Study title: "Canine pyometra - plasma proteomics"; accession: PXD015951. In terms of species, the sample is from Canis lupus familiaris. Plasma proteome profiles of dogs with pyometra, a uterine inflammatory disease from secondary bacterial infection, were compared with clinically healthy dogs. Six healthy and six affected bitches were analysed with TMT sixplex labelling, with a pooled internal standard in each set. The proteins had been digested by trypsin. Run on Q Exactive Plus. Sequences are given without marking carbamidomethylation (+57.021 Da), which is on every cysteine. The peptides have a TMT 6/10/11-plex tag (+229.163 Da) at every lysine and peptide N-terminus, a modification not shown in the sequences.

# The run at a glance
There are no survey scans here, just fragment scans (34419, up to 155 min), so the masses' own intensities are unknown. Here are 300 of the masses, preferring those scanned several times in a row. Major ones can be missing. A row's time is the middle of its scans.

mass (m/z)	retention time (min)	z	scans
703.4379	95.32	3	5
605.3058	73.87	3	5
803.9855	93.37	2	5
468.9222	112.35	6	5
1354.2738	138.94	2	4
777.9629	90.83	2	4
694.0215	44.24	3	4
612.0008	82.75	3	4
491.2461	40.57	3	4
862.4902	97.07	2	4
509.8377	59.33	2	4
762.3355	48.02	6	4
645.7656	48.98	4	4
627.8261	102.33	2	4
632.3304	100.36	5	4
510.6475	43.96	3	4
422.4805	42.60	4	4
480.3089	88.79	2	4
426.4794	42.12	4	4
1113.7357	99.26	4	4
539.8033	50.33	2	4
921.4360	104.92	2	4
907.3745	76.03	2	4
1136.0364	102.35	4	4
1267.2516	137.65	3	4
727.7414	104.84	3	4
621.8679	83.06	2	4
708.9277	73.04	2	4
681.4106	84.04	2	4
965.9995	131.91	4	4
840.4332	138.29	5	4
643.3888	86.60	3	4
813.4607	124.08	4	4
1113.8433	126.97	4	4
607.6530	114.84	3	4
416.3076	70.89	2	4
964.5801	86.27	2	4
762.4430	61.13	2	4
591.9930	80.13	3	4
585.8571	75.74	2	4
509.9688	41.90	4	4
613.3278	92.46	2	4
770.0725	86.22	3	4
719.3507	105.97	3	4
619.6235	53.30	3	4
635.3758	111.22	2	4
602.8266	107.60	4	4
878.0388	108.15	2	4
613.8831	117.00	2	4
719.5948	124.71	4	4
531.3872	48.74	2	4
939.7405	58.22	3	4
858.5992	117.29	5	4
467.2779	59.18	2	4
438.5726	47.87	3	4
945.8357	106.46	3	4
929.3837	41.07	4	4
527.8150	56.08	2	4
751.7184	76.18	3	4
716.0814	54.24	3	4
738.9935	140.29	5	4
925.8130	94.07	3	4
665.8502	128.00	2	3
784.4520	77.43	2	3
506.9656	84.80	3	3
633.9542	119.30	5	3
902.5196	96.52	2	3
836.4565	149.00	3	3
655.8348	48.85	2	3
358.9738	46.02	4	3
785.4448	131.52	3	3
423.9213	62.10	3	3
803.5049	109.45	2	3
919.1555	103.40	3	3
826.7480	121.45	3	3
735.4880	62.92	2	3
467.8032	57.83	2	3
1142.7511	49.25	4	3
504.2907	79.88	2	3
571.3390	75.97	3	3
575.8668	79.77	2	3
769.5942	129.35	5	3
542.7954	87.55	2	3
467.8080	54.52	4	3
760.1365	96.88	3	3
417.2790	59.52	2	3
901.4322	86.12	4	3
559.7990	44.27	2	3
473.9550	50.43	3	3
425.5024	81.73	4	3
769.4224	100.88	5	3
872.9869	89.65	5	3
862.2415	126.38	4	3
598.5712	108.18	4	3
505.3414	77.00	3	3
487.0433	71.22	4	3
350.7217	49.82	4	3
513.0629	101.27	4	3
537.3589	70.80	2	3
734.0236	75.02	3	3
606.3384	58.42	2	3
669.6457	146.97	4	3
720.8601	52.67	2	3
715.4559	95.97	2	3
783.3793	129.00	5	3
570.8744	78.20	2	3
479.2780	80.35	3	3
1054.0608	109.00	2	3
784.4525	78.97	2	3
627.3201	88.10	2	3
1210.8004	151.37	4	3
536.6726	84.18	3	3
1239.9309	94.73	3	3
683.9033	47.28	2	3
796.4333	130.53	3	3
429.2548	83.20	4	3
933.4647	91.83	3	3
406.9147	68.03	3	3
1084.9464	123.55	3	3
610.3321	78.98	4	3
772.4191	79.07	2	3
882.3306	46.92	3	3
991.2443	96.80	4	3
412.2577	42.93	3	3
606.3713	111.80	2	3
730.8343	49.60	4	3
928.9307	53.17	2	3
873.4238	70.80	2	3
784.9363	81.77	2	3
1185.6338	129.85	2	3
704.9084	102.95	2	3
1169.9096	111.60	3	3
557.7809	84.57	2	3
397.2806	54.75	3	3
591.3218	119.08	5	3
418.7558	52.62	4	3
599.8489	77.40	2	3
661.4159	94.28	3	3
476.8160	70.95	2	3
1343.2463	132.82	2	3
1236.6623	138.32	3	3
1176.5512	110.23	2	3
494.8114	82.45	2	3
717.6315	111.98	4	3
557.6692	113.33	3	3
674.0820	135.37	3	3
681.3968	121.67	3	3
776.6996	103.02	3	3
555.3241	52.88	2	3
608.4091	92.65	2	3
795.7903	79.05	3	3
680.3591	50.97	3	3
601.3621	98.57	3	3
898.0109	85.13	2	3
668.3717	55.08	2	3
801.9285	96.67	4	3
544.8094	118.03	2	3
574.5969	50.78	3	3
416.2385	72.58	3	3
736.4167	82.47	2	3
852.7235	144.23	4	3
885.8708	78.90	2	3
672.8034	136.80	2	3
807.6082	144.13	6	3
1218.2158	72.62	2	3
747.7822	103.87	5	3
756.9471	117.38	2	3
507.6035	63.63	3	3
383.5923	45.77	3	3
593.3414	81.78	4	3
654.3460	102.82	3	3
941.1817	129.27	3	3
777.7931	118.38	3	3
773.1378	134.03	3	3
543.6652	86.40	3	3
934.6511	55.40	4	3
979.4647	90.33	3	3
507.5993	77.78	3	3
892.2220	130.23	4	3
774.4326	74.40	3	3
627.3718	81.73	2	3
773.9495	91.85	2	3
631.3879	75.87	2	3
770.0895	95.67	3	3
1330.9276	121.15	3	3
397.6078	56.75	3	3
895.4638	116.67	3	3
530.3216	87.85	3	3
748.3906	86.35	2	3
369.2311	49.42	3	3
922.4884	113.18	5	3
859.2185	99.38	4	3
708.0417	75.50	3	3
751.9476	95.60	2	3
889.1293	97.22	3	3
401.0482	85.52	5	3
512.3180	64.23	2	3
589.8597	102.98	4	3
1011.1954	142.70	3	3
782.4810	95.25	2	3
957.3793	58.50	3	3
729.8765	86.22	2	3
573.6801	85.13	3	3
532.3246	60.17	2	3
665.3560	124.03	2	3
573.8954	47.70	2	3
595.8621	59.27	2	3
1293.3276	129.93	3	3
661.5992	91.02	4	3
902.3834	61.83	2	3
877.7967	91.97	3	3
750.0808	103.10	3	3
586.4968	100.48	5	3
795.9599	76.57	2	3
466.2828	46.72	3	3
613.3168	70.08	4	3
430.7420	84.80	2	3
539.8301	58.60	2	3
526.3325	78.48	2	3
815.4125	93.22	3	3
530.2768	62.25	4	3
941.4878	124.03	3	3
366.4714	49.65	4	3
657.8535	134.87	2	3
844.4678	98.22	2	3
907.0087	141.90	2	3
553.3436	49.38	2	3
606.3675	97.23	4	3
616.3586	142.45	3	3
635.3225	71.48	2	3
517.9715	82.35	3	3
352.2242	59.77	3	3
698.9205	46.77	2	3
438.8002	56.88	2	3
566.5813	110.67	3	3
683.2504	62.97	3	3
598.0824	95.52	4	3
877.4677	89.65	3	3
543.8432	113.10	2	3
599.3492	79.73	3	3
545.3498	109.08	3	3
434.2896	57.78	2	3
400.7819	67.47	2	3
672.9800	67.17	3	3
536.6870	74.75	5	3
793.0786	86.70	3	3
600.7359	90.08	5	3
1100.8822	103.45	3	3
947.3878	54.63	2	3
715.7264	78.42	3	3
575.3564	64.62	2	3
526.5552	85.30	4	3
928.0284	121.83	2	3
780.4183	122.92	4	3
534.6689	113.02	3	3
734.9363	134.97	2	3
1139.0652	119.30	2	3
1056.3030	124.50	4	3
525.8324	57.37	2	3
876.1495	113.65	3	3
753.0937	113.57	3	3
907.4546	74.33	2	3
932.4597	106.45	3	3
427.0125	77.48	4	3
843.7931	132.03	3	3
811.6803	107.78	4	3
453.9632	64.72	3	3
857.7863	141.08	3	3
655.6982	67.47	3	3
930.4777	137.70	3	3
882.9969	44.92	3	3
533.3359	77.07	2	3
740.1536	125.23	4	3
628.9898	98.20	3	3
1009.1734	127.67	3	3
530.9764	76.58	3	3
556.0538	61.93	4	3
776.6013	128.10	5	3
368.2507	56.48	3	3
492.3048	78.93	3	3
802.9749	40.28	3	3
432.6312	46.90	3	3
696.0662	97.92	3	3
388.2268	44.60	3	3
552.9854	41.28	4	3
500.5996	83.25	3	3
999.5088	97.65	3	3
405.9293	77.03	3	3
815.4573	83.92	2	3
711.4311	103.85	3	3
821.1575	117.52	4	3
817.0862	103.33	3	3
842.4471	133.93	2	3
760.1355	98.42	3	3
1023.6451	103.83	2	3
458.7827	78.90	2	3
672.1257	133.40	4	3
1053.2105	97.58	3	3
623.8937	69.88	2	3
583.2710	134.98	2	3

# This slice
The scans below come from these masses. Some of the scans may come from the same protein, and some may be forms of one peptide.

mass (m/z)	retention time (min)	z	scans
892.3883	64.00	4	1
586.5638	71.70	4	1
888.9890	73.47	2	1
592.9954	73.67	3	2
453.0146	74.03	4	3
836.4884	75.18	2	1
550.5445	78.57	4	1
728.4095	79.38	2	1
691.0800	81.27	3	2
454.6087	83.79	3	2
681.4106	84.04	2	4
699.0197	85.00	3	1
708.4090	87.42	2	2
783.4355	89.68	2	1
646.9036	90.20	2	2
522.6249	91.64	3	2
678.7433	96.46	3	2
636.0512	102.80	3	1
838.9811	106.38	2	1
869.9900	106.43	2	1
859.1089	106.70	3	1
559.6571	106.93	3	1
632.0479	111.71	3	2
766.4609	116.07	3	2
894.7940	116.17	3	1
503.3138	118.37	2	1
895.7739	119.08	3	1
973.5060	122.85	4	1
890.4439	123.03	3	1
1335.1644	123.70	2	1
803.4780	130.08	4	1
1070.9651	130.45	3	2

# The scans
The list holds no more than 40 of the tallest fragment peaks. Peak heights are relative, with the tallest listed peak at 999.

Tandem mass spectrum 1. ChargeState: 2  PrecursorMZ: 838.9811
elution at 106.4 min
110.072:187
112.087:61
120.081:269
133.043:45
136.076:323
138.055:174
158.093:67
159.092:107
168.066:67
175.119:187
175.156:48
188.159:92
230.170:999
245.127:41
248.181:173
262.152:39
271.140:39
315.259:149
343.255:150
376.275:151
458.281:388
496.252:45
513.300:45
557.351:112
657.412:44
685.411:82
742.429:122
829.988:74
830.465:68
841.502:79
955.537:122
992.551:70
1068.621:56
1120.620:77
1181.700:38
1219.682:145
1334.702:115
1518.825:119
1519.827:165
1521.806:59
Peak identities: y1 175.119, y2 262.152, y4 496.252, y9 992.551, y10 1120.620, y11 1219.682, y12 1334.702, b1 343.255, b2 458.281, b3 557.351, b4 685.411, b5 742.429, b6 841.502, b7 955.537, b8 1068.621, b9 1181.700, y1-NH3 158.093, y2-NH3 245.127, a1 315.259, a4 657.412, precursor-H2O^2+ 829.988, precursor-NH3^2+ 830.465, internal GVN 271.140, imm(R-NH3) 112.087, imm(F) 120.081, whole tag 230.170
Match: IDVQGVNLLFSSR (very high)
Source protein: C4a anaphylatoxin (LOC481722, A0A8P0PB17)

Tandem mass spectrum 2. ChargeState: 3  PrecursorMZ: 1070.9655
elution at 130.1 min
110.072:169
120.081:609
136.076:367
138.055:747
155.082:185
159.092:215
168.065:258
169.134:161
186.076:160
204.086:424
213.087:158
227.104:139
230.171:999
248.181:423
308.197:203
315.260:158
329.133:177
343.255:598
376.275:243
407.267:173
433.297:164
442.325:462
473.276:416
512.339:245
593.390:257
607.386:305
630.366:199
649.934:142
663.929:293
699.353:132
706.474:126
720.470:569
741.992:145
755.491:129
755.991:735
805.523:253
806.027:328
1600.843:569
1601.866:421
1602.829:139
Peak identities: y4 473.276, y14 1600.843, b1 343.255, b2 442.325, b7^2+ 607.386, b8^2+ 663.929, b9^2+ 720.470, b10^2+ 755.991, b11^2+ 805.523, a1 315.260, internal PG 155.082, internal PGK 512.339, imm(F) 120.081, imm(Y) 136.076, whole tag 230.171, b11^2+ iso1 806.027
Match: IVPGKPYILAVPGFLDEIQLDVQAR with an M+1 precursor (high)
Source protein: C4a anaphylatoxin (LOC481722, A0A8P0PB17)

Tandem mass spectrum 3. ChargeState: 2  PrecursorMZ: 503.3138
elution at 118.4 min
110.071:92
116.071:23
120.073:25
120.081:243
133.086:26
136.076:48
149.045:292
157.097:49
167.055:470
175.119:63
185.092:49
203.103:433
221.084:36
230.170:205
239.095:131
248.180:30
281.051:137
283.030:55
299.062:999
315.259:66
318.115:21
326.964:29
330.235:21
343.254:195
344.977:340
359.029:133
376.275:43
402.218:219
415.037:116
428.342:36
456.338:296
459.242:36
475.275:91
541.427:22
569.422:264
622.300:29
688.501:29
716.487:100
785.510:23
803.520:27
Peak identities: y2 203.103, b1 343.254, b2 456.338, b3 569.422, b4 716.487, b5 803.520, y2-H2O 185.092, b5-H2O 785.510, a1 315.259, a2 428.342, a3 541.427, imm(F) 120.081, whole tag 230.170
Match: LLLFSPS (high)
Source protein: C4a anaphylatoxin (LOC481722, A0A8P0PB17)

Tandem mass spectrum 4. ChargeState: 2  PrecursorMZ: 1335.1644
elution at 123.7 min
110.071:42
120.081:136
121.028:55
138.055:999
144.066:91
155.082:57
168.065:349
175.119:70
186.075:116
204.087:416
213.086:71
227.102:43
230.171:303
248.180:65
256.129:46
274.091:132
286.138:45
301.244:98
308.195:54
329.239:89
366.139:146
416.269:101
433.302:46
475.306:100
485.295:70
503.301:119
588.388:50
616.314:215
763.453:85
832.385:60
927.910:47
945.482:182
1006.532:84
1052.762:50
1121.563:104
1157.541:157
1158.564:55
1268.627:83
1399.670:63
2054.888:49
Peak identities: y1 175.119, y5 616.314, y7 832.385, y8 945.482, y10 1157.541, b1 329.239, b2 416.269, b3 503.301, b5 763.453, b7 1006.532, b8 1121.563, b9 1268.627, b10 1399.670, b3-H2O 485.295, a1 301.244, a3 475.306, internal PGT 256.129, imm(F) 120.081, whole tag 230.171
Match: VSSIFQDDFMIPDISEPGTWR (very high)
Source protein: C4a anaphylatoxin (LOC481722, A0A8P0PB17)

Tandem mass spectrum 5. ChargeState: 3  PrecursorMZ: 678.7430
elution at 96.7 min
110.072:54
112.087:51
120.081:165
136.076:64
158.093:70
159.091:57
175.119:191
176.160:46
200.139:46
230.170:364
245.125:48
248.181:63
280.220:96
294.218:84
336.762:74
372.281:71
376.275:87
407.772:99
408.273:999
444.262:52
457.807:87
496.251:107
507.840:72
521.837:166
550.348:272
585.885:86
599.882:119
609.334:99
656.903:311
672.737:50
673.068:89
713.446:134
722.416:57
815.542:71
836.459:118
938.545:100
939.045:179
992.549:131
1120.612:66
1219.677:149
Relative to scan 1, the neutral mass is about 357.26 Da heavier. Recurring here: that scan's y1, y4, y9, y10 and y11. Shifted by that mass: scan 1's b2 to 815.542 (b3 here).
Peak identities: y1 175.119, y4 496.251, y5 609.334, y6 722.416, y7 836.459, y9 992.549, y10 1120.612, y11 1219.677, b1^2+ 294.218, b3 815.542, b3^2+ 408.273, b4^2+ 457.807, b5^2+ 521.837, b6^2+ 550.348, b7^2+ 599.882, b8^2+ 656.903, b9^2+ 713.446, y1-NH3 158.093, y2-NH3 245.125, precursor-H2O^3+ 672.737, precursor-NH3^3+ 673.068, imm(R-NH3) 112.087, imm(F) 120.081, whole tag 230.170
Match: KIDVQGVNLLFSSR (very high)
Source protein: C4a anaphylatoxin (LOC481722, A0A8P0PB17)

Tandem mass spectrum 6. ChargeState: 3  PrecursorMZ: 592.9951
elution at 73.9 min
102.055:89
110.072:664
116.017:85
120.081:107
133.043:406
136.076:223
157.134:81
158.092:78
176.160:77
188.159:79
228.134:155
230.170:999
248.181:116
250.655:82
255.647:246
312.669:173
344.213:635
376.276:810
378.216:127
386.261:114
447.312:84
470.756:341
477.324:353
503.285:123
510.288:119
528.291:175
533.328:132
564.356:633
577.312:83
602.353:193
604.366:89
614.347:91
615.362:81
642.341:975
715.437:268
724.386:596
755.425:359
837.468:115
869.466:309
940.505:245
Peak identities: y1 376.276, y2 477.324, y3 564.356, y4 724.386, y5 837.468, b1 344.213, b4 642.341, b5 755.425, b6 869.466, b7 940.505, b3-H2O 510.288, a4 614.347, internal NL 228.134, imm(C(cam)) 133.043, whole tag 230.170
Match: NPSNLNALCSTK (very high)
Source protein: C4a anaphylatoxin (LOC481722, A0A8P0PB17)

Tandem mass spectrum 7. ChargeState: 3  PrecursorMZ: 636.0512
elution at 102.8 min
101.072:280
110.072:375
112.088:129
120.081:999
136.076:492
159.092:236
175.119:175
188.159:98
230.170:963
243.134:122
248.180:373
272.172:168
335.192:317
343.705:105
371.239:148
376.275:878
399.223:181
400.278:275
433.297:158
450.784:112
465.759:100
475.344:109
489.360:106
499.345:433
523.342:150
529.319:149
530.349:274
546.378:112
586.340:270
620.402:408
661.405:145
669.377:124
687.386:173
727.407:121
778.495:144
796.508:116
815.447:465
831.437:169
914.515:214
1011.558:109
Peak identities: y1 175.119, y2 272.172, y3 371.239, y6 727.407, y9 1011.558, b2 400.278, b3 499.345, b6 796.508, b6-H2O 778.495, imm(Q) 101.072, imm(R-NH3) 112.088, whole tag 230.170
Match: LGVPLSVGVQLQDVPR (very high)
Source protein: C4a anaphylatoxin (LOC481722, A0A8P0PB17)

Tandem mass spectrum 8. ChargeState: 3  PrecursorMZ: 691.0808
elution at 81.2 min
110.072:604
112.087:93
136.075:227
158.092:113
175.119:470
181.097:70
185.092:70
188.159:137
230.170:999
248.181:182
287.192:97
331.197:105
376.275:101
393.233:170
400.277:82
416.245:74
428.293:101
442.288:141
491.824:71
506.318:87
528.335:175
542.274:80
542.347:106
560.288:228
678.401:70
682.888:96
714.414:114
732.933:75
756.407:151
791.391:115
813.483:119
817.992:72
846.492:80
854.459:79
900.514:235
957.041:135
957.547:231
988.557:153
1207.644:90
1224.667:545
Peak identities: y1 175.119, y9 988.557, b1 393.233, b2 506.318, b9^2+ 732.933, b11^2+ 817.992, y1-NH3 158.092, imm(R-NH3) 112.087, imm(Y) 136.075, whole tag 230.170
Match: YIYGKPVQGVAYVR (high)
Source protein: C4a anaphylatoxin (LOC481722, A0A8P0PB17)

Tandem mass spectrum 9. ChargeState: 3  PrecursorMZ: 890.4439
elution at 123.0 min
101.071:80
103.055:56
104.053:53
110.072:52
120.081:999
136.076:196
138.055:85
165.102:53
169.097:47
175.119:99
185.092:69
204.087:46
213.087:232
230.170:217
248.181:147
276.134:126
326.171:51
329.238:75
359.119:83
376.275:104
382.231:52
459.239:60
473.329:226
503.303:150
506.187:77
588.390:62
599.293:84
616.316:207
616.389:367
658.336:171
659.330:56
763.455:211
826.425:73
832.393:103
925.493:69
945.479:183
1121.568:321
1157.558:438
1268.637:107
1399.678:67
The same neutral mass as scan 4, in a different charge state. Shared peaks include scan 4's b8, b9, b10, y1, y5, y7, y8 and y10.
Peak identities: y1 175.119, y5 616.316, y7 832.393, y8 945.479, y10 1157.558, b1 329.238, b3 503.303, b4 616.389, b5 763.455, b8 1121.568, b9 1268.637, b10 1399.678, y5-NH3 599.293, a4 588.390, internal PD-CO 185.092, internal PD 213.087, internal FQ 276.134, internal IPD 326.171, internal QDD 359.119, internal FQDD 506.187, imm(Q) 101.071, imm(M) 104.053, imm(F) 120.081, whole tag 230.170
Match: VSSIFQDDFMIPDISEPGTWR (very high)
Source protein: C4a anaphylatoxin (LOC481722, A0A8P0PB17)

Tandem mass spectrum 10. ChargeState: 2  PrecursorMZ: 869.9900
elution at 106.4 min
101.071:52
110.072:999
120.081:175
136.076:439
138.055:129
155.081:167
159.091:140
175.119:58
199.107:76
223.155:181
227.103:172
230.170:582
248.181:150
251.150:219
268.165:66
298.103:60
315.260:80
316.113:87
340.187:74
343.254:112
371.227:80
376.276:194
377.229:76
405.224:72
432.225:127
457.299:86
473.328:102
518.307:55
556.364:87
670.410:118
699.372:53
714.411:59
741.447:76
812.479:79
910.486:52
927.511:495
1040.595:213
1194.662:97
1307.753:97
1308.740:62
Peak identities: y3 432.225, b1 343.254, b2 457.299, b3 556.364, b4 670.410, b5 741.447, b6 812.479, b7 927.511, b8 1040.595, b10 1194.662, b11 1307.753, b7-NH3 910.486, a1 315.260, internal PG 155.081, internal LH-CO 223.155, internal LH 251.150, internal LPG 268.165, internal PGLH 405.224, internal PGLHL 518.307, imm(H) 110.072, imm(Y) 136.076, whole tag 230.170
Match: LNVNAADLPGLHLY (very high)
Source protein: C4a anaphylatoxin (LOC481722, A0A8P0PB17)

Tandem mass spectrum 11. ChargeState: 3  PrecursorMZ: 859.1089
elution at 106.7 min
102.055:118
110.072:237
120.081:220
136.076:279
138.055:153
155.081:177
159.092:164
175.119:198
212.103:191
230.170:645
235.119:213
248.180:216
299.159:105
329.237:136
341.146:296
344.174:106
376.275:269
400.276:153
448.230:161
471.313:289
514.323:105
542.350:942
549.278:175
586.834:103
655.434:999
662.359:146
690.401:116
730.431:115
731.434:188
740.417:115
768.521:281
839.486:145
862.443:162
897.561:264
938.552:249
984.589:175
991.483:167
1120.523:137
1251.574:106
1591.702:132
Peak identities: y1 175.119, y3 448.230, y4 549.278, y5 662.359, y7 862.443, y8 991.483, y9 1120.523, y10 1251.574, y14 1591.702, b1 329.237, b2 400.276, b3 471.313, b4 542.350, b5 655.434, b6 768.521, b7 897.561, b8 984.589, y2-NH3 344.174, internal PG 155.081, internal PGG 212.103, internal PGGE 341.146, imm(E) 102.055, imm(W) 159.092, whole tag 230.170
Match: VAAAIIESPGGEMEEAELTSWR (high)
Source protein: C4a anaphylatoxin (LOC481722, A0A8P0PB17)

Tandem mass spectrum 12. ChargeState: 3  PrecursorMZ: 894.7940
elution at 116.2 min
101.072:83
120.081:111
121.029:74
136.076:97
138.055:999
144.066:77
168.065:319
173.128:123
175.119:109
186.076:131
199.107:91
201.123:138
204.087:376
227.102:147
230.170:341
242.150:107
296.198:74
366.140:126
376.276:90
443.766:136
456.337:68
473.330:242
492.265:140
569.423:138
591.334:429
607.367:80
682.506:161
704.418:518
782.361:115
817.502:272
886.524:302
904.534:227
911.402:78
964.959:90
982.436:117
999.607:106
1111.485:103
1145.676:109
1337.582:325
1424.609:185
Peak identities: y1 175.119, y6 782.361, y7 911.402, y8 982.436, y9 1111.485, y11 1337.582, y12 1424.609, b2 492.265, b3 591.334, b4 704.418, b5 817.502, b6 904.534, b8 1145.676, b6-H2O 886.524, b7-H2O 999.607, internal LS-CO 173.128, internal PE-CO 199.107, internal LS 201.123, internal PE 227.102, internal LQ 242.150, imm(Q) 101.072, imm(F) 120.081, imm(Y) 136.076, whole tag 230.170
Match: DFVLLSLQISPEEAENCGLYR (very high)
Source protein: C4a anaphylatoxin (LOC481722, A0A8P0PB17)

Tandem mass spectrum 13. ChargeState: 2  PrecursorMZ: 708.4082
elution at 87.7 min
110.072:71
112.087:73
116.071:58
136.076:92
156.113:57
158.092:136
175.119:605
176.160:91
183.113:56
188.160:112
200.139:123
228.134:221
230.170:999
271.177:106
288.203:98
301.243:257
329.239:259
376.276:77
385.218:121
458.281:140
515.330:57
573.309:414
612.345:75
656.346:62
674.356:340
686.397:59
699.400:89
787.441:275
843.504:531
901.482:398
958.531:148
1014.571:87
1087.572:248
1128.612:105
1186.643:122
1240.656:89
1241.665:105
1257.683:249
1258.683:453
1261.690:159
Peak identities: y1 175.119, y2 288.203, y4 515.330, y7 843.504, y8 958.531, y9 1087.572, b1 329.239, b2 458.281, b3 573.309, b4 674.356, b5 787.441, b6 901.482, b7 1014.571, b8 1128.612, y1-NH3 158.092, y2-NH3 271.177, y3-NH3 385.218, y5-NH3 612.345, b4-H2O 656.346, a1 301.243, precursor-H2O^2+ 699.400, internal LN-CO 200.139, internal LN 228.134, imm(R-NH3) 112.087, whole tag 230.170
Match: VEDTLNLNLR (very high)
Source protein: C4a anaphylatoxin (LOC481722, A0A8P0PB17)

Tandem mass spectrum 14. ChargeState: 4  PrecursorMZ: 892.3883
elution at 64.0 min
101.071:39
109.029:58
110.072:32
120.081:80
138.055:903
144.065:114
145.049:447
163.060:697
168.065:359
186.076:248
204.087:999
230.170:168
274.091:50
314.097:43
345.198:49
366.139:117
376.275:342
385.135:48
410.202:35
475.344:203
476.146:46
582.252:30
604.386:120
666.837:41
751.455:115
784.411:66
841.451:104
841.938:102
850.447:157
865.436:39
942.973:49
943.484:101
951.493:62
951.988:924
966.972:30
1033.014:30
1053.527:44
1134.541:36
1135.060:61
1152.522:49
Peak identities: y1 376.275, y2 475.344, y3 604.386, y4 751.455, b1 345.198, ox HexNAc fragment 138.055, ox HexNAc fragment 144.065, ox HexNAc-2H2O 168.065, ox HexNAc-H2O 186.076, ox HexNAc 204.087, ox HexHexNAc 366.139, Y0^2+ 850.447, Y1^2+ 951.988, Y2^2+ 1053.527, imm(Q) 101.071, imm(F) 120.081, whole tag 230.170
Match: DSNSSTQFEVK with an N-glycan of about 1865 Da, composition not settled, taking the precursor as the M+2 isotope peak (high)
Source protein: C4a anaphylatoxin (LOC481722, A0A8P0PB17)

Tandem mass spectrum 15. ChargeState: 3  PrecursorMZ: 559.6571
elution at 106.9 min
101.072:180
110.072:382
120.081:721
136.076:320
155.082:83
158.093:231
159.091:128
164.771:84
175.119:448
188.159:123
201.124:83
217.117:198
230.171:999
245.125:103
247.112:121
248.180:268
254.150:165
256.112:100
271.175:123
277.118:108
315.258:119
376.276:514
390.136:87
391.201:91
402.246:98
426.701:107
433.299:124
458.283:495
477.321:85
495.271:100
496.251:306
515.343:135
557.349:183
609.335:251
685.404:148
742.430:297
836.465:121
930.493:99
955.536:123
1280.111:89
Same neutral mass as scan 1, at another charge. The peaks in common include scan 1's b2, b3, b4, b5, b7, y1 and y4.
Peak identities: y1 175.119, y4 496.251, y5 609.335, y7 836.465, b2 458.283, b3 557.349, b4 685.404, b5 742.430, b7 955.536, y1-NH3 158.093, y2-NH3 245.125, a1 315.258, imm(Q) 101.072, imm(F) 120.081, whole tag 230.171
Match: IDVQGVNLLFSSR (very high)
Source protein: C4a anaphylatoxin (LOC481722, A0A8P0PB17)

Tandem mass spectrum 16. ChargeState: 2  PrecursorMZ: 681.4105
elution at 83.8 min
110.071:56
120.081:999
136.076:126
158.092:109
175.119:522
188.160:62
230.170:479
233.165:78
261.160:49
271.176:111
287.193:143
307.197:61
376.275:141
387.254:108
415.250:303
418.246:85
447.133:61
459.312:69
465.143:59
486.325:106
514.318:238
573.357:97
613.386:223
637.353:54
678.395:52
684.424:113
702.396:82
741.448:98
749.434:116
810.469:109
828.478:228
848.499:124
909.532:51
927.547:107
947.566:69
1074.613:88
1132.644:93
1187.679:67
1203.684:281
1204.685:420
Peak identities: y1 175.119, y6 678.395, y7 749.434, y8 848.499, y9 947.566, b1 287.193, b2 415.250, b3 514.318, b4 613.386, b5 684.424, b6 741.448, b7 828.478, b8 927.547, b9 1074.613, y1-NH3 158.092, y2-NH3 271.176, y3-NH3 418.246, b7-H2O 810.469, b8-H2O 909.532, a2 387.254, a3 486.325, internal FL-CO 233.165, internal FL 261.160, imm(F) 120.081, whole tag 230.170
Match: GQVVAGSVFLR (very high)
Source protein: C4a anaphylatoxin (LOC481722, A0A8P0PB17)

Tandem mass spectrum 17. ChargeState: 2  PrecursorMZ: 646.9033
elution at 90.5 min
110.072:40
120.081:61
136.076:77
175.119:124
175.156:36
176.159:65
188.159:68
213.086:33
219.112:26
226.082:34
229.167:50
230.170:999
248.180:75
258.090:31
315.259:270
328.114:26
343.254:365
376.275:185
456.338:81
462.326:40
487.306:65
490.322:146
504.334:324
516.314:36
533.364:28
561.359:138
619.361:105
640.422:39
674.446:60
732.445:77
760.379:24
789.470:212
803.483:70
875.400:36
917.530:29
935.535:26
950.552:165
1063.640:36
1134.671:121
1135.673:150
Peak identities: y1 376.275, y2 504.334, y3 619.361, y4 732.445, y5 803.483, y6 950.552, b1 343.254, b2 490.322, b3 561.359, b4 674.446, b5 789.470, b6 917.530, y2-NH3 487.306, a1 315.259, a2 462.326, a3 533.364, internal FA 219.112, imm(F) 120.081, whole tag 230.170
Match: IFALDQK (very high)
Source protein: C4a anaphylatoxin (LOC481722, A0A8P0PB17)

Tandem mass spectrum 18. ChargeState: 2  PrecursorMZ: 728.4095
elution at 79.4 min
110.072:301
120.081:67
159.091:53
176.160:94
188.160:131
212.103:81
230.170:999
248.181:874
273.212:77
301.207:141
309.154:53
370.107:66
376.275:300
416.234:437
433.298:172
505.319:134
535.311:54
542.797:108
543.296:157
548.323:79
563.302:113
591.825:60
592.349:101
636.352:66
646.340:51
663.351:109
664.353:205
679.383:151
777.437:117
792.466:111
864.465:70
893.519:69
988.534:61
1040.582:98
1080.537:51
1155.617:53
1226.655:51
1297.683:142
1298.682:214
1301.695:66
Peak identities: y1 376.275, y2 505.319, y3 592.349, y4 679.383, y5 792.466, y6 893.519, y7 1040.582, y8 1155.617, b1 301.207, b2 416.234, b3 563.302, b4 664.353, b5 777.437, b6 864.465, b8 1080.537, b4-H2O 646.340, a1 273.212, a3 535.311, a4 636.352, imm(F) 120.081, whole tag 230.170
Match: ADFTLSSEK (very high)
Source protein: C4a anaphylatoxin (LOC481722, A0A8P0PB17)

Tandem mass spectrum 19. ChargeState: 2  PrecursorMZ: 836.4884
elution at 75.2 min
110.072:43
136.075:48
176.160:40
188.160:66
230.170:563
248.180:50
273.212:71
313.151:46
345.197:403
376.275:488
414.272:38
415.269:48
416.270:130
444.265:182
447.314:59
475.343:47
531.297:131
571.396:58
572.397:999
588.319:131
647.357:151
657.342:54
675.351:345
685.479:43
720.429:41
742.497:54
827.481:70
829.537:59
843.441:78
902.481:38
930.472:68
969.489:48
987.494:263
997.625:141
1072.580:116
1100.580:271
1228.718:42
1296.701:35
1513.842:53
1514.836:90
Peak identities: y1 376.275, y2 475.343, y3 572.397, y4 685.479, y5 742.497, y6 829.537, y6^2+ 415.269, y8 997.625, y11 1228.718, b1 345.197, b2 444.265, b3 531.297, b4 588.319, b5 675.351, b7 843.441, b8 930.472, b9 987.494, b10 1100.580, b12 1296.701, b5-H2O 657.342, b9-H2O 969.489, a2 416.270, a5 647.357, a8 902.481, a10 1072.580, precursor-H2O^2+ 827.481, internal GSPA 313.151, whole tag 230.170
Match: DVSGSPASGIPVK (very high)
Source protein: C4a anaphylatoxin (LOC481722, A0A8P0PB17)

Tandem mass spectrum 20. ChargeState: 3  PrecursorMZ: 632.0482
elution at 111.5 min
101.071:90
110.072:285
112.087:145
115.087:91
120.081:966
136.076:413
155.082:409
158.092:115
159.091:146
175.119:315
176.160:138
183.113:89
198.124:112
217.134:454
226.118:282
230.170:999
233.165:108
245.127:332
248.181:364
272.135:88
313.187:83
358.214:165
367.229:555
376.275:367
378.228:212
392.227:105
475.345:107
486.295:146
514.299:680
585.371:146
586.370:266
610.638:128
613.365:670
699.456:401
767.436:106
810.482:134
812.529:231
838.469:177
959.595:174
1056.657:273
Peak identities: y1 175.119, y5 586.370, y6 699.456, y7 812.529, y8 959.595, y9 1056.657, b1 367.229, b2 514.299, b3 613.365, b5 767.436, b6 838.469, y1-NH3 158.092, a2 486.295, a3 585.371, a6 810.482, internal PG 155.082, internal PF-CO 217.134, internal PGA 226.118, internal PF 245.127, internal LQA 313.187, internal PFL 358.214, imm(Q) 101.071, imm(H) 110.072, imm(R-NH3) 112.087, imm(F) 120.081, whole tag 230.170
Match: HFVPGAPFLLQALVR (very high)
Source protein: C4a anaphylatoxin (LOC481722, A0A8P0PB17)

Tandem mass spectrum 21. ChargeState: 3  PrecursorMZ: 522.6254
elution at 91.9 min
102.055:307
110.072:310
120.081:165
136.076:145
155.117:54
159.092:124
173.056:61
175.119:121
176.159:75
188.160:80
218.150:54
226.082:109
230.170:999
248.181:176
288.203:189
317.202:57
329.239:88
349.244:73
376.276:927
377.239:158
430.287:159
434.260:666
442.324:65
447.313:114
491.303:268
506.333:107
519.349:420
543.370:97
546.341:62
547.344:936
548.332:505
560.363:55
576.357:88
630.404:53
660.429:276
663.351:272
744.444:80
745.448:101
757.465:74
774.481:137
Peak identities: y1 376.276, y2 491.303, y4 663.351, b1 377.239, b2 434.260, b3 547.344, b4 660.429, a1 349.244, a3 519.349, internal N[+0.9840]G 173.056, imm(E) 102.055, imm(F) 120.081, whole tag 230.170
Match: FGLLNEN[+0.9840]GDK (high)
Source protein: C4a anaphylatoxin (LOC481722, A0A8P0PB17)

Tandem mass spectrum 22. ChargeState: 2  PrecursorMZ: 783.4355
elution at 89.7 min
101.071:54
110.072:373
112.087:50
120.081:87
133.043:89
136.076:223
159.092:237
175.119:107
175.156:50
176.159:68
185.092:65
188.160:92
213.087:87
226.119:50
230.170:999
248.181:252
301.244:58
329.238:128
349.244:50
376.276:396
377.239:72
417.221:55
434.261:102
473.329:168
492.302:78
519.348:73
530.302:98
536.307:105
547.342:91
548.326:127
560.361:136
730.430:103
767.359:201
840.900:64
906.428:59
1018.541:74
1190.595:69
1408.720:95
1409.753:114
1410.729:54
The same neutral mass as scan 21, at another charge, but 2 min earlier. Recurring here: scan 21's b1, b2, b3 and y1.
Peak identities: y1 376.276, y3 548.326, y6 906.428, b1 377.239, b2 434.261, b3 547.342, b7 1018.541, b9 1190.595, a1 349.244, a3 519.348, imm(F) 120.081, whole tag 230.170
Match: FGLLNEN[+0.9840]GDK (high)
Source protein: C4a anaphylatoxin (LOC481722, A0A8P0PB17)

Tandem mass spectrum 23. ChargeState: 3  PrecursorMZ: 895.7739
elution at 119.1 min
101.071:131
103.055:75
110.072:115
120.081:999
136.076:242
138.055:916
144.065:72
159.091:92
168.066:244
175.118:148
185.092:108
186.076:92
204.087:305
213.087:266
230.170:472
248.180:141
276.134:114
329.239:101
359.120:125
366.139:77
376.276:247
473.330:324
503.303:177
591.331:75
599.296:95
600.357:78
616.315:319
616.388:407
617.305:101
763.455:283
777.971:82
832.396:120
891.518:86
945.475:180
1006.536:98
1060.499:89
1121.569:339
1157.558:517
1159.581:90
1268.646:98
Relative to scan 4, this peptide measures about 15.99 Da heavier. Shared peaks include that scan's b7, b8, b9, y1, y5, y7, y8 and y10.
Peak identities: y1 175.118, y5 616.315, y7 832.396, y8 945.475, y9 1060.499, y10 1157.558, b1 329.239, b3 503.303, b4 616.388, b5 763.455, b6 891.518, b7 1006.536, b8 1121.569, b9 1268.646, y5-NH3 599.296, internal PD-CO 185.092, internal PD 213.087, internal FQ 276.134, internal QDD 359.120, imm(Q) 101.071, imm(F) 120.081, imm(W) 159.091, whole tag 230.170
Match: VSSIFQDDFM[+15.9949]IPDISEPGTWR (very high)
Source protein: C4a anaphylatoxin (LOC481722, A0A8P0PB17)

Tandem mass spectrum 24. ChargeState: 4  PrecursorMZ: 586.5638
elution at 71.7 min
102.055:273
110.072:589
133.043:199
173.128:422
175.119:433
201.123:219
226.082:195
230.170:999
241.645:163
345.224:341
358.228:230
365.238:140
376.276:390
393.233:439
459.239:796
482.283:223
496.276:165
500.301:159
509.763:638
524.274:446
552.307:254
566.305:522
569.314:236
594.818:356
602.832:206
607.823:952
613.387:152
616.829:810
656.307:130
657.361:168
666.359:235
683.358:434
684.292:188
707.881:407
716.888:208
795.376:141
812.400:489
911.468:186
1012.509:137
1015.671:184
Peak identities: y1 175.119, y3 345.224, y4 482.283, y4^2+ 241.645, y5 569.314, y6 683.358, y7 812.400, y8 911.468, y9 1012.509, b6^2+ 459.239, b7^2+ 509.763, b8^2+ 566.305, b9^2+ 616.829, b10^2+ 666.359, b11^2+ 716.888, y7-NH3 795.376, b9-H2O^2+ 607.823, b10-H2O^2+ 657.361, b11-H2O^2+ 707.881, internal TV-CO 173.128, internal TV 201.123, imm(E) 102.055, imm(H) 110.072, whole tag 230.170
Match: MRPSTDTLTVTVENSHGLR (very high)
Source protein: C4a anaphylatoxin (LOC481722, A0A8P0PB17)

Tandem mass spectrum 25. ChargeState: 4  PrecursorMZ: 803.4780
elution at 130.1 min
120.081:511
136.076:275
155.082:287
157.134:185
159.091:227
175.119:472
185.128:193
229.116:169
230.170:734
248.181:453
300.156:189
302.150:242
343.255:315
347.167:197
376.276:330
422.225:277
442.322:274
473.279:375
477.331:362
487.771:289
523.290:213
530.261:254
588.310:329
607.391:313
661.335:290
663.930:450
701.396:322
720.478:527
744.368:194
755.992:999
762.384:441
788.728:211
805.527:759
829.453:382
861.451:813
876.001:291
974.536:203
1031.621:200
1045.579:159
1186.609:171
Peak identities: y1 175.119, y4 473.279, y5 588.310, y6 701.396, y7 829.453, y10 1186.609, b1 343.255, b2 442.322, b5^2+ 477.331, b7^2+ 607.391, b8^2+ 663.930, b9^2+ 720.478, b10^2+ 755.992, b11^2+ 805.527, internal PG 155.082, internal LA-CO 157.134, internal LA 185.128, internal LD 229.116, internal PGF 302.150, internal PGFLD 530.261, imm(F) 120.081, imm(Y) 136.076, whole tag 230.170
Match: IVPGKPYILAVPGFLDEIQLDVQAR with an M+1 precursor (very high)
Source protein: C4a anaphylatoxin (LOC481722, A0A8P0PB17)

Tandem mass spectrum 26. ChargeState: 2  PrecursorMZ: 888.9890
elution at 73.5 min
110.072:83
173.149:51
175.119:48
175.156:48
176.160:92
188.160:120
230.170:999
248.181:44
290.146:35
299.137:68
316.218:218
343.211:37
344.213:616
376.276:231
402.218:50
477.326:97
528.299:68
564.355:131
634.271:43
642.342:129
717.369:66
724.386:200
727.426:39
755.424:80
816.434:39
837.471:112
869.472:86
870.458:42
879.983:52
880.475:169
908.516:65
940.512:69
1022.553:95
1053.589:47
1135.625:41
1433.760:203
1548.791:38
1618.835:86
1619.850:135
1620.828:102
Same neutral mass as scan 6, at another charge and at about the same time. The peaks in common include scan 6's b5, b6, b7, y1, y2, y3, y4 and y5.
Peak identities: y1 376.276, y2 477.326, y3 564.355, y4 724.386, y5 837.471, y6 908.516, y7 1022.553, y8 1135.625, y11 1433.760, b1 344.213, b3 528.299, b4 642.342, b5 755.424, b6 869.472, b7 940.512, b8 1053.589, a1 316.218, a5 727.426, precursor-H2O^2+ 879.983, precursor-NH3^2+ 880.475, internal PSN 299.137, whole tag 230.170
Match: NPSNLNALCSTK (very high)
Source protein: C4a anaphylatoxin (LOC481722, A0A8P0PB17)

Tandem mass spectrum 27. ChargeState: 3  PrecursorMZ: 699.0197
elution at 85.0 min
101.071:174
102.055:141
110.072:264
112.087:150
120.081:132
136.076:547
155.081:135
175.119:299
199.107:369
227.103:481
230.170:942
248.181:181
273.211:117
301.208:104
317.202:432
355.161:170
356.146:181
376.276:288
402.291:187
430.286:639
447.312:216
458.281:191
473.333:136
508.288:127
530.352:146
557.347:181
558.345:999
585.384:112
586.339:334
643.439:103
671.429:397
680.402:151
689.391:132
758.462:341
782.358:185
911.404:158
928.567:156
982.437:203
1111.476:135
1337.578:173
Relative to scan 12, the neutral mass is about 587.32 Da lighter. The peaks in common include that scan's y1, y6, y7, y8, y9 and y11. Moved by the same mass: scan 12's b6 to 317.202 (b1 here), b8 to 558.345 (b3 here).
Peak identities: y1 175.119, y4 508.288, y6 782.358, y7 911.404, y8 982.437, y9 1111.476, y11 1337.578, b1 317.202, b2 430.286, b3 558.345, b4 671.429, b5 758.462, a2 402.291, a3 530.352, internal PE-CO 199.107, internal PE 227.103, internal PEE 356.146, imm(Q) 101.071, imm(E) 102.055, imm(R-NH3) 112.087, imm(Y) 136.076, whole tag 230.170
Match: SLQISPEEAENCGLYR (very high)
Source protein: C4a anaphylatoxin (LOC481722, A0A8P0PB17)

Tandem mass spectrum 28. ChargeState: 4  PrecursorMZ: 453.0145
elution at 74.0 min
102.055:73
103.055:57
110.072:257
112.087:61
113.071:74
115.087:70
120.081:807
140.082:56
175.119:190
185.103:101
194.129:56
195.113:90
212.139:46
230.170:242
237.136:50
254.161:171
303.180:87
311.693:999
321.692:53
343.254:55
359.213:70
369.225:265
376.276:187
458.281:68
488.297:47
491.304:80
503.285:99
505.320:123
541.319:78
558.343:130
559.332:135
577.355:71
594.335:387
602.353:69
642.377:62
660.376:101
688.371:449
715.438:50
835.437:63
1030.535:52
Peak identities: y1 175.119, y3 369.225, y5^2+ 311.693, b3 577.355, b6^2+ 488.297, b8^2+ 594.335, y2-H2O 254.161, y5-NH3^2+ 303.180, internal PP 195.113, imm(E) 102.055, imm(R-NH3) 112.087, imm(F) 120.081, whole tag 230.170
Match: FLSIERPDPRPPR (very high)
Source protein: C4a anaphylatoxin (LOC481722, A0A8P0PB17)

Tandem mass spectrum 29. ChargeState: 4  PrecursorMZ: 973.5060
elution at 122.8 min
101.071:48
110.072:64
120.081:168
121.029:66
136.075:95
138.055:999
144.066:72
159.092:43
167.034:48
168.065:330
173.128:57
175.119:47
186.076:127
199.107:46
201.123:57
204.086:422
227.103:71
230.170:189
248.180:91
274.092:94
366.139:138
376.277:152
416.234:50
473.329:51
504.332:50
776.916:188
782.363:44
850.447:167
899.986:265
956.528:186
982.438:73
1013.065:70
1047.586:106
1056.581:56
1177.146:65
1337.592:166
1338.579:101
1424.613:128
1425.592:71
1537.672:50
Peak identities: y1 175.119, y6 782.363, y8 982.438, y11 1337.592, y12 1424.613, y13 1537.672, b2 416.234, b10^2+ 776.916, b11^2+ 850.447, b12^2+ 899.986, b13^2+ 956.528, b14^2+ 1013.065, b15^2+ 1056.581, b17^2+ 1177.146, b15-H2O^2+ 1047.586, imm(Q) 101.071, imm(F) 120.081, imm(Y) 136.075, whole tag 230.170
Match: ADFTLSSEKDFVLLSLQISPEEAENCGLYR with an M+1 precursor (high)
Source protein: C4a anaphylatoxin (LOC481722, A0A8P0PB17)

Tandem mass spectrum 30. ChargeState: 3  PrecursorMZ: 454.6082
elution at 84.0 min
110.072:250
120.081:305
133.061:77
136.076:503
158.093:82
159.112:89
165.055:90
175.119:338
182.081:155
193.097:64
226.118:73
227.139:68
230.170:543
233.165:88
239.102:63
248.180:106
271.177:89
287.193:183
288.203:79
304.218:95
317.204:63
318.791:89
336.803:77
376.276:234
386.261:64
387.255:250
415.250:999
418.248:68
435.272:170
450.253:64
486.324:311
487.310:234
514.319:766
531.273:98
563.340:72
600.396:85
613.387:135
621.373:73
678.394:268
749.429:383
The same neutral mass as scan 16, at another charge and at about the same time. Shared peaks include scan 16's b1, b2, b3, b4, y1, y6 and y7.
Peak identities: y1 175.119, y2 288.203, y3 435.272, y5 621.373, y6 678.394, y7 749.429, b1 287.193, b2 415.250, b3 514.319, b4 613.387, y1-NH3 158.093, y2-NH3 271.177, y3-NH3 418.248, a2 387.255, a3 486.324, imm(F) 120.081, whole tag 230.170
Match: GQVVAGSVFLR (very high)
Source protein: C4a anaphylatoxin (LOC481722, A0A8P0PB17)

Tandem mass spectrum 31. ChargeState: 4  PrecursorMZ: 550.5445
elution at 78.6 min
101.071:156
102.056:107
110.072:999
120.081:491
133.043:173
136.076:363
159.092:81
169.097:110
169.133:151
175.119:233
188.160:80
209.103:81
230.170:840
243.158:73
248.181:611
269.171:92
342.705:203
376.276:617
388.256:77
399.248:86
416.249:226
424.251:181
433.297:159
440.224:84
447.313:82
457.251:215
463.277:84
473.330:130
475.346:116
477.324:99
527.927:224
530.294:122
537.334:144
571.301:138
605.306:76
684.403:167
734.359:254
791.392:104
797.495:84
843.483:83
Peak identities: y1 175.119, y4 457.251, y5 571.301, y6 734.359, b2 424.251, b3 537.334, b3^2+ 269.171, b4 684.403, b4^2+ 342.705, b5 797.495, b5^2+ 399.248, b6^2+ 463.277, y4-NH3 440.224, imm(Q) 101.071, imm(H) 110.072, imm(F) 120.081, imm(Y) 136.076, whole tag 230.170
Match: GHLFLQTDQPVYNPGQR (very high)
Source protein: C4a anaphylatoxin (LOC481722, A0A8P0PB17)

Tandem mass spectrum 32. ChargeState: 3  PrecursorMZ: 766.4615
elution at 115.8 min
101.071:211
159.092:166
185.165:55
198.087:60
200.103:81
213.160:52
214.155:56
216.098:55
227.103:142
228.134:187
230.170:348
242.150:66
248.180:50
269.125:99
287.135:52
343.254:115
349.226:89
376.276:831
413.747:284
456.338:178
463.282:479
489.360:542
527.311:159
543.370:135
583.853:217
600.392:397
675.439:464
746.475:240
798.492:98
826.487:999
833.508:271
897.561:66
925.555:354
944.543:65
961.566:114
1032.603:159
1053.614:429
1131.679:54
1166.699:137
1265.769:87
Peak identities: y1 376.276, y2 489.360, y3 675.439, y4 746.475, y5 833.508, y6 961.566, y7 1032.603, y8 1131.679, b1 343.254, b2 456.338, b3 543.370, b4 600.392, b6 826.487, b7 925.555, b8 1053.614, b9 1166.699, b10 1265.769, y6-NH3 944.543, a6 798.492, a7 897.561, internal LV-CO 185.165, internal QS-H2O 198.087, internal AQ 200.103, internal LV 213.160, internal QL-CO 214.155, internal QS 216.098, internal PE 227.103, internal VQ 228.134, internal QL 242.150, internal AQS-H2O 269.125, internal AQS 287.135, imm(Q) 101.071, imm(W) 159.092, whole tag 230.170
Match: LLSGPEVQLVAQSAWLK (very high)
Source protein: C4a anaphylatoxin (LOC481722, A0A8P0PB17)

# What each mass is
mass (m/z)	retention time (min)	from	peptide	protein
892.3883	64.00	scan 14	DSNSSTQFEVK with an N-glycan of about 1865 Da, composition not settled, taking the precursor as the M+2 isotope peak	C4a anaphylatoxin (A0A8P0PB17)
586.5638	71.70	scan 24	MRPSTDTLTVTVENSHGLR	C4a anaphylatoxin (A0A8P0PB17)
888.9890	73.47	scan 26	NPSNLNALCSTK	C4a anaphylatoxin (A0A8P0PB17)
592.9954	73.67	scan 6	NPSNLNALCSTK	C4a anaphylatoxin (A0A8P0PB17)
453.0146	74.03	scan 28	FLSIERPDPRPPR	C4a anaphylatoxin (A0A8P0PB17)
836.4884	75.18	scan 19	DVSGSPASGIPVK	C4a anaphylatoxin (A0A8P0PB17)
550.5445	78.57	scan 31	GHLFLQTDQPVYNPGQR	C4a anaphylatoxin (A0A8P0PB17)
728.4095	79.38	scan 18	ADFTLSSEK	C4a anaphylatoxin (A0A8P0PB17)
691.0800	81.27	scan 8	YIYGKPVQGVAYVR	C4a anaphylatoxin (A0A8P0PB17)
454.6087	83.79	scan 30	GQVVAGSVFLR	C4a anaphylatoxin (A0A8P0PB17)
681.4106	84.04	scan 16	GQVVAGSVFLR	C4a anaphylatoxin (A0A8P0PB17)
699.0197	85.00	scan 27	SLQISPEEAENCGLYR	C4a anaphylatoxin (A0A8P0PB17)
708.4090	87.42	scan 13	VEDTLNLNLR	C4a anaphylatoxin (A0A8P0PB17)
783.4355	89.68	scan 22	FGLLNEN[+0.9840]GDK	C4a anaphylatoxin (A0A8P0PB17)
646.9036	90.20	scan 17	IFALDQK	C4a anaphylatoxin (A0A8P0PB17)
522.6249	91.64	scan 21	FGLLNEN[+0.9840]GDK	C4a anaphylatoxin (A0A8P0PB17)
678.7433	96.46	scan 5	KIDVQGVNLLFSSR	C4a anaphylatoxin (A0A8P0PB17)
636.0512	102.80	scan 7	LGVPLSVGVQLQDVPR	C4a anaphylatoxin (A0A8P0PB17)
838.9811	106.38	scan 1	IDVQGVNLLFSSR	C4a anaphylatoxin (A0A8P0PB17)
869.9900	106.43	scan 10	LNVNAADLPGLHLY	C4a anaphylatoxin (A0A8P0PB17)
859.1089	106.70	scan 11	VAAAIIESPGGEMEEAELTSWR	C4a anaphylatoxin (A0A8P0PB17)
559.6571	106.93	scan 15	IDVQGVNLLFSSR	C4a anaphylatoxin (A0A8P0PB17)
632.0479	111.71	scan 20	HFVPGAPFLLQALVR	C4a anaphylatoxin (A0A8P0PB17)
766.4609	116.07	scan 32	LLSGPEVQLVAQSAWLK	C4a anaphylatoxin (A0A8P0PB17)
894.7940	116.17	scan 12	DFVLLSLQISPEEAENCGLYR	C4a anaphylatoxin (A0A8P0PB17)
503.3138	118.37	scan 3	LLLFSPS	C4a anaphylatoxin (A0A8P0PB17)
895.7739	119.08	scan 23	VSSIFQDDFM[+15.9949]IPDISEPGTWR	C4a anaphylatoxin (A0A8P0PB17)
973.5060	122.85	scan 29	ADFTLSSEKDFVLLSLQISPEEAENCGLYR with an M+1 precursor	C4a anaphylatoxin (A0A8P0PB17)
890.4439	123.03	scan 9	VSSIFQDDFMIPDISEPGTWR	C4a anaphylatoxin (A0A8P0PB17)
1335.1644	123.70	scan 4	VSSIFQDDFMIPDISEPGTWR	C4a anaphylatoxin (A0A8P0PB17)
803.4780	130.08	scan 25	IVPGKPYILAVPGFLDEIQLDVQAR with an M+1 precursor	C4a anaphylatoxin (A0A8P0PB17)
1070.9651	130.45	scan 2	IVPGKPYILAVPGFLDEIQLDVQAR with an M+1 precursor	C4a anaphylatoxin (A0A8P0PB17)

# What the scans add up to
- Scans 1, 2, 3, 4, 5, 6, 7, 8, 9, 10, 11, 12, 13, 14, 15, 16, 17, 18, 19, 20, 21, 22, 23, 24, 25, 26, 27, 28, 29, 30, 31 and 32: 25 peptides of C4a anaphylatoxin (LOC481722, A0A8P0PB17). These scans cover residues 176-182, 186-271, 277-290, 292-308, 313-338, 346-366, 376-386, 397-445, 478-513, 529-556 and 624-646 of its 1898 residues.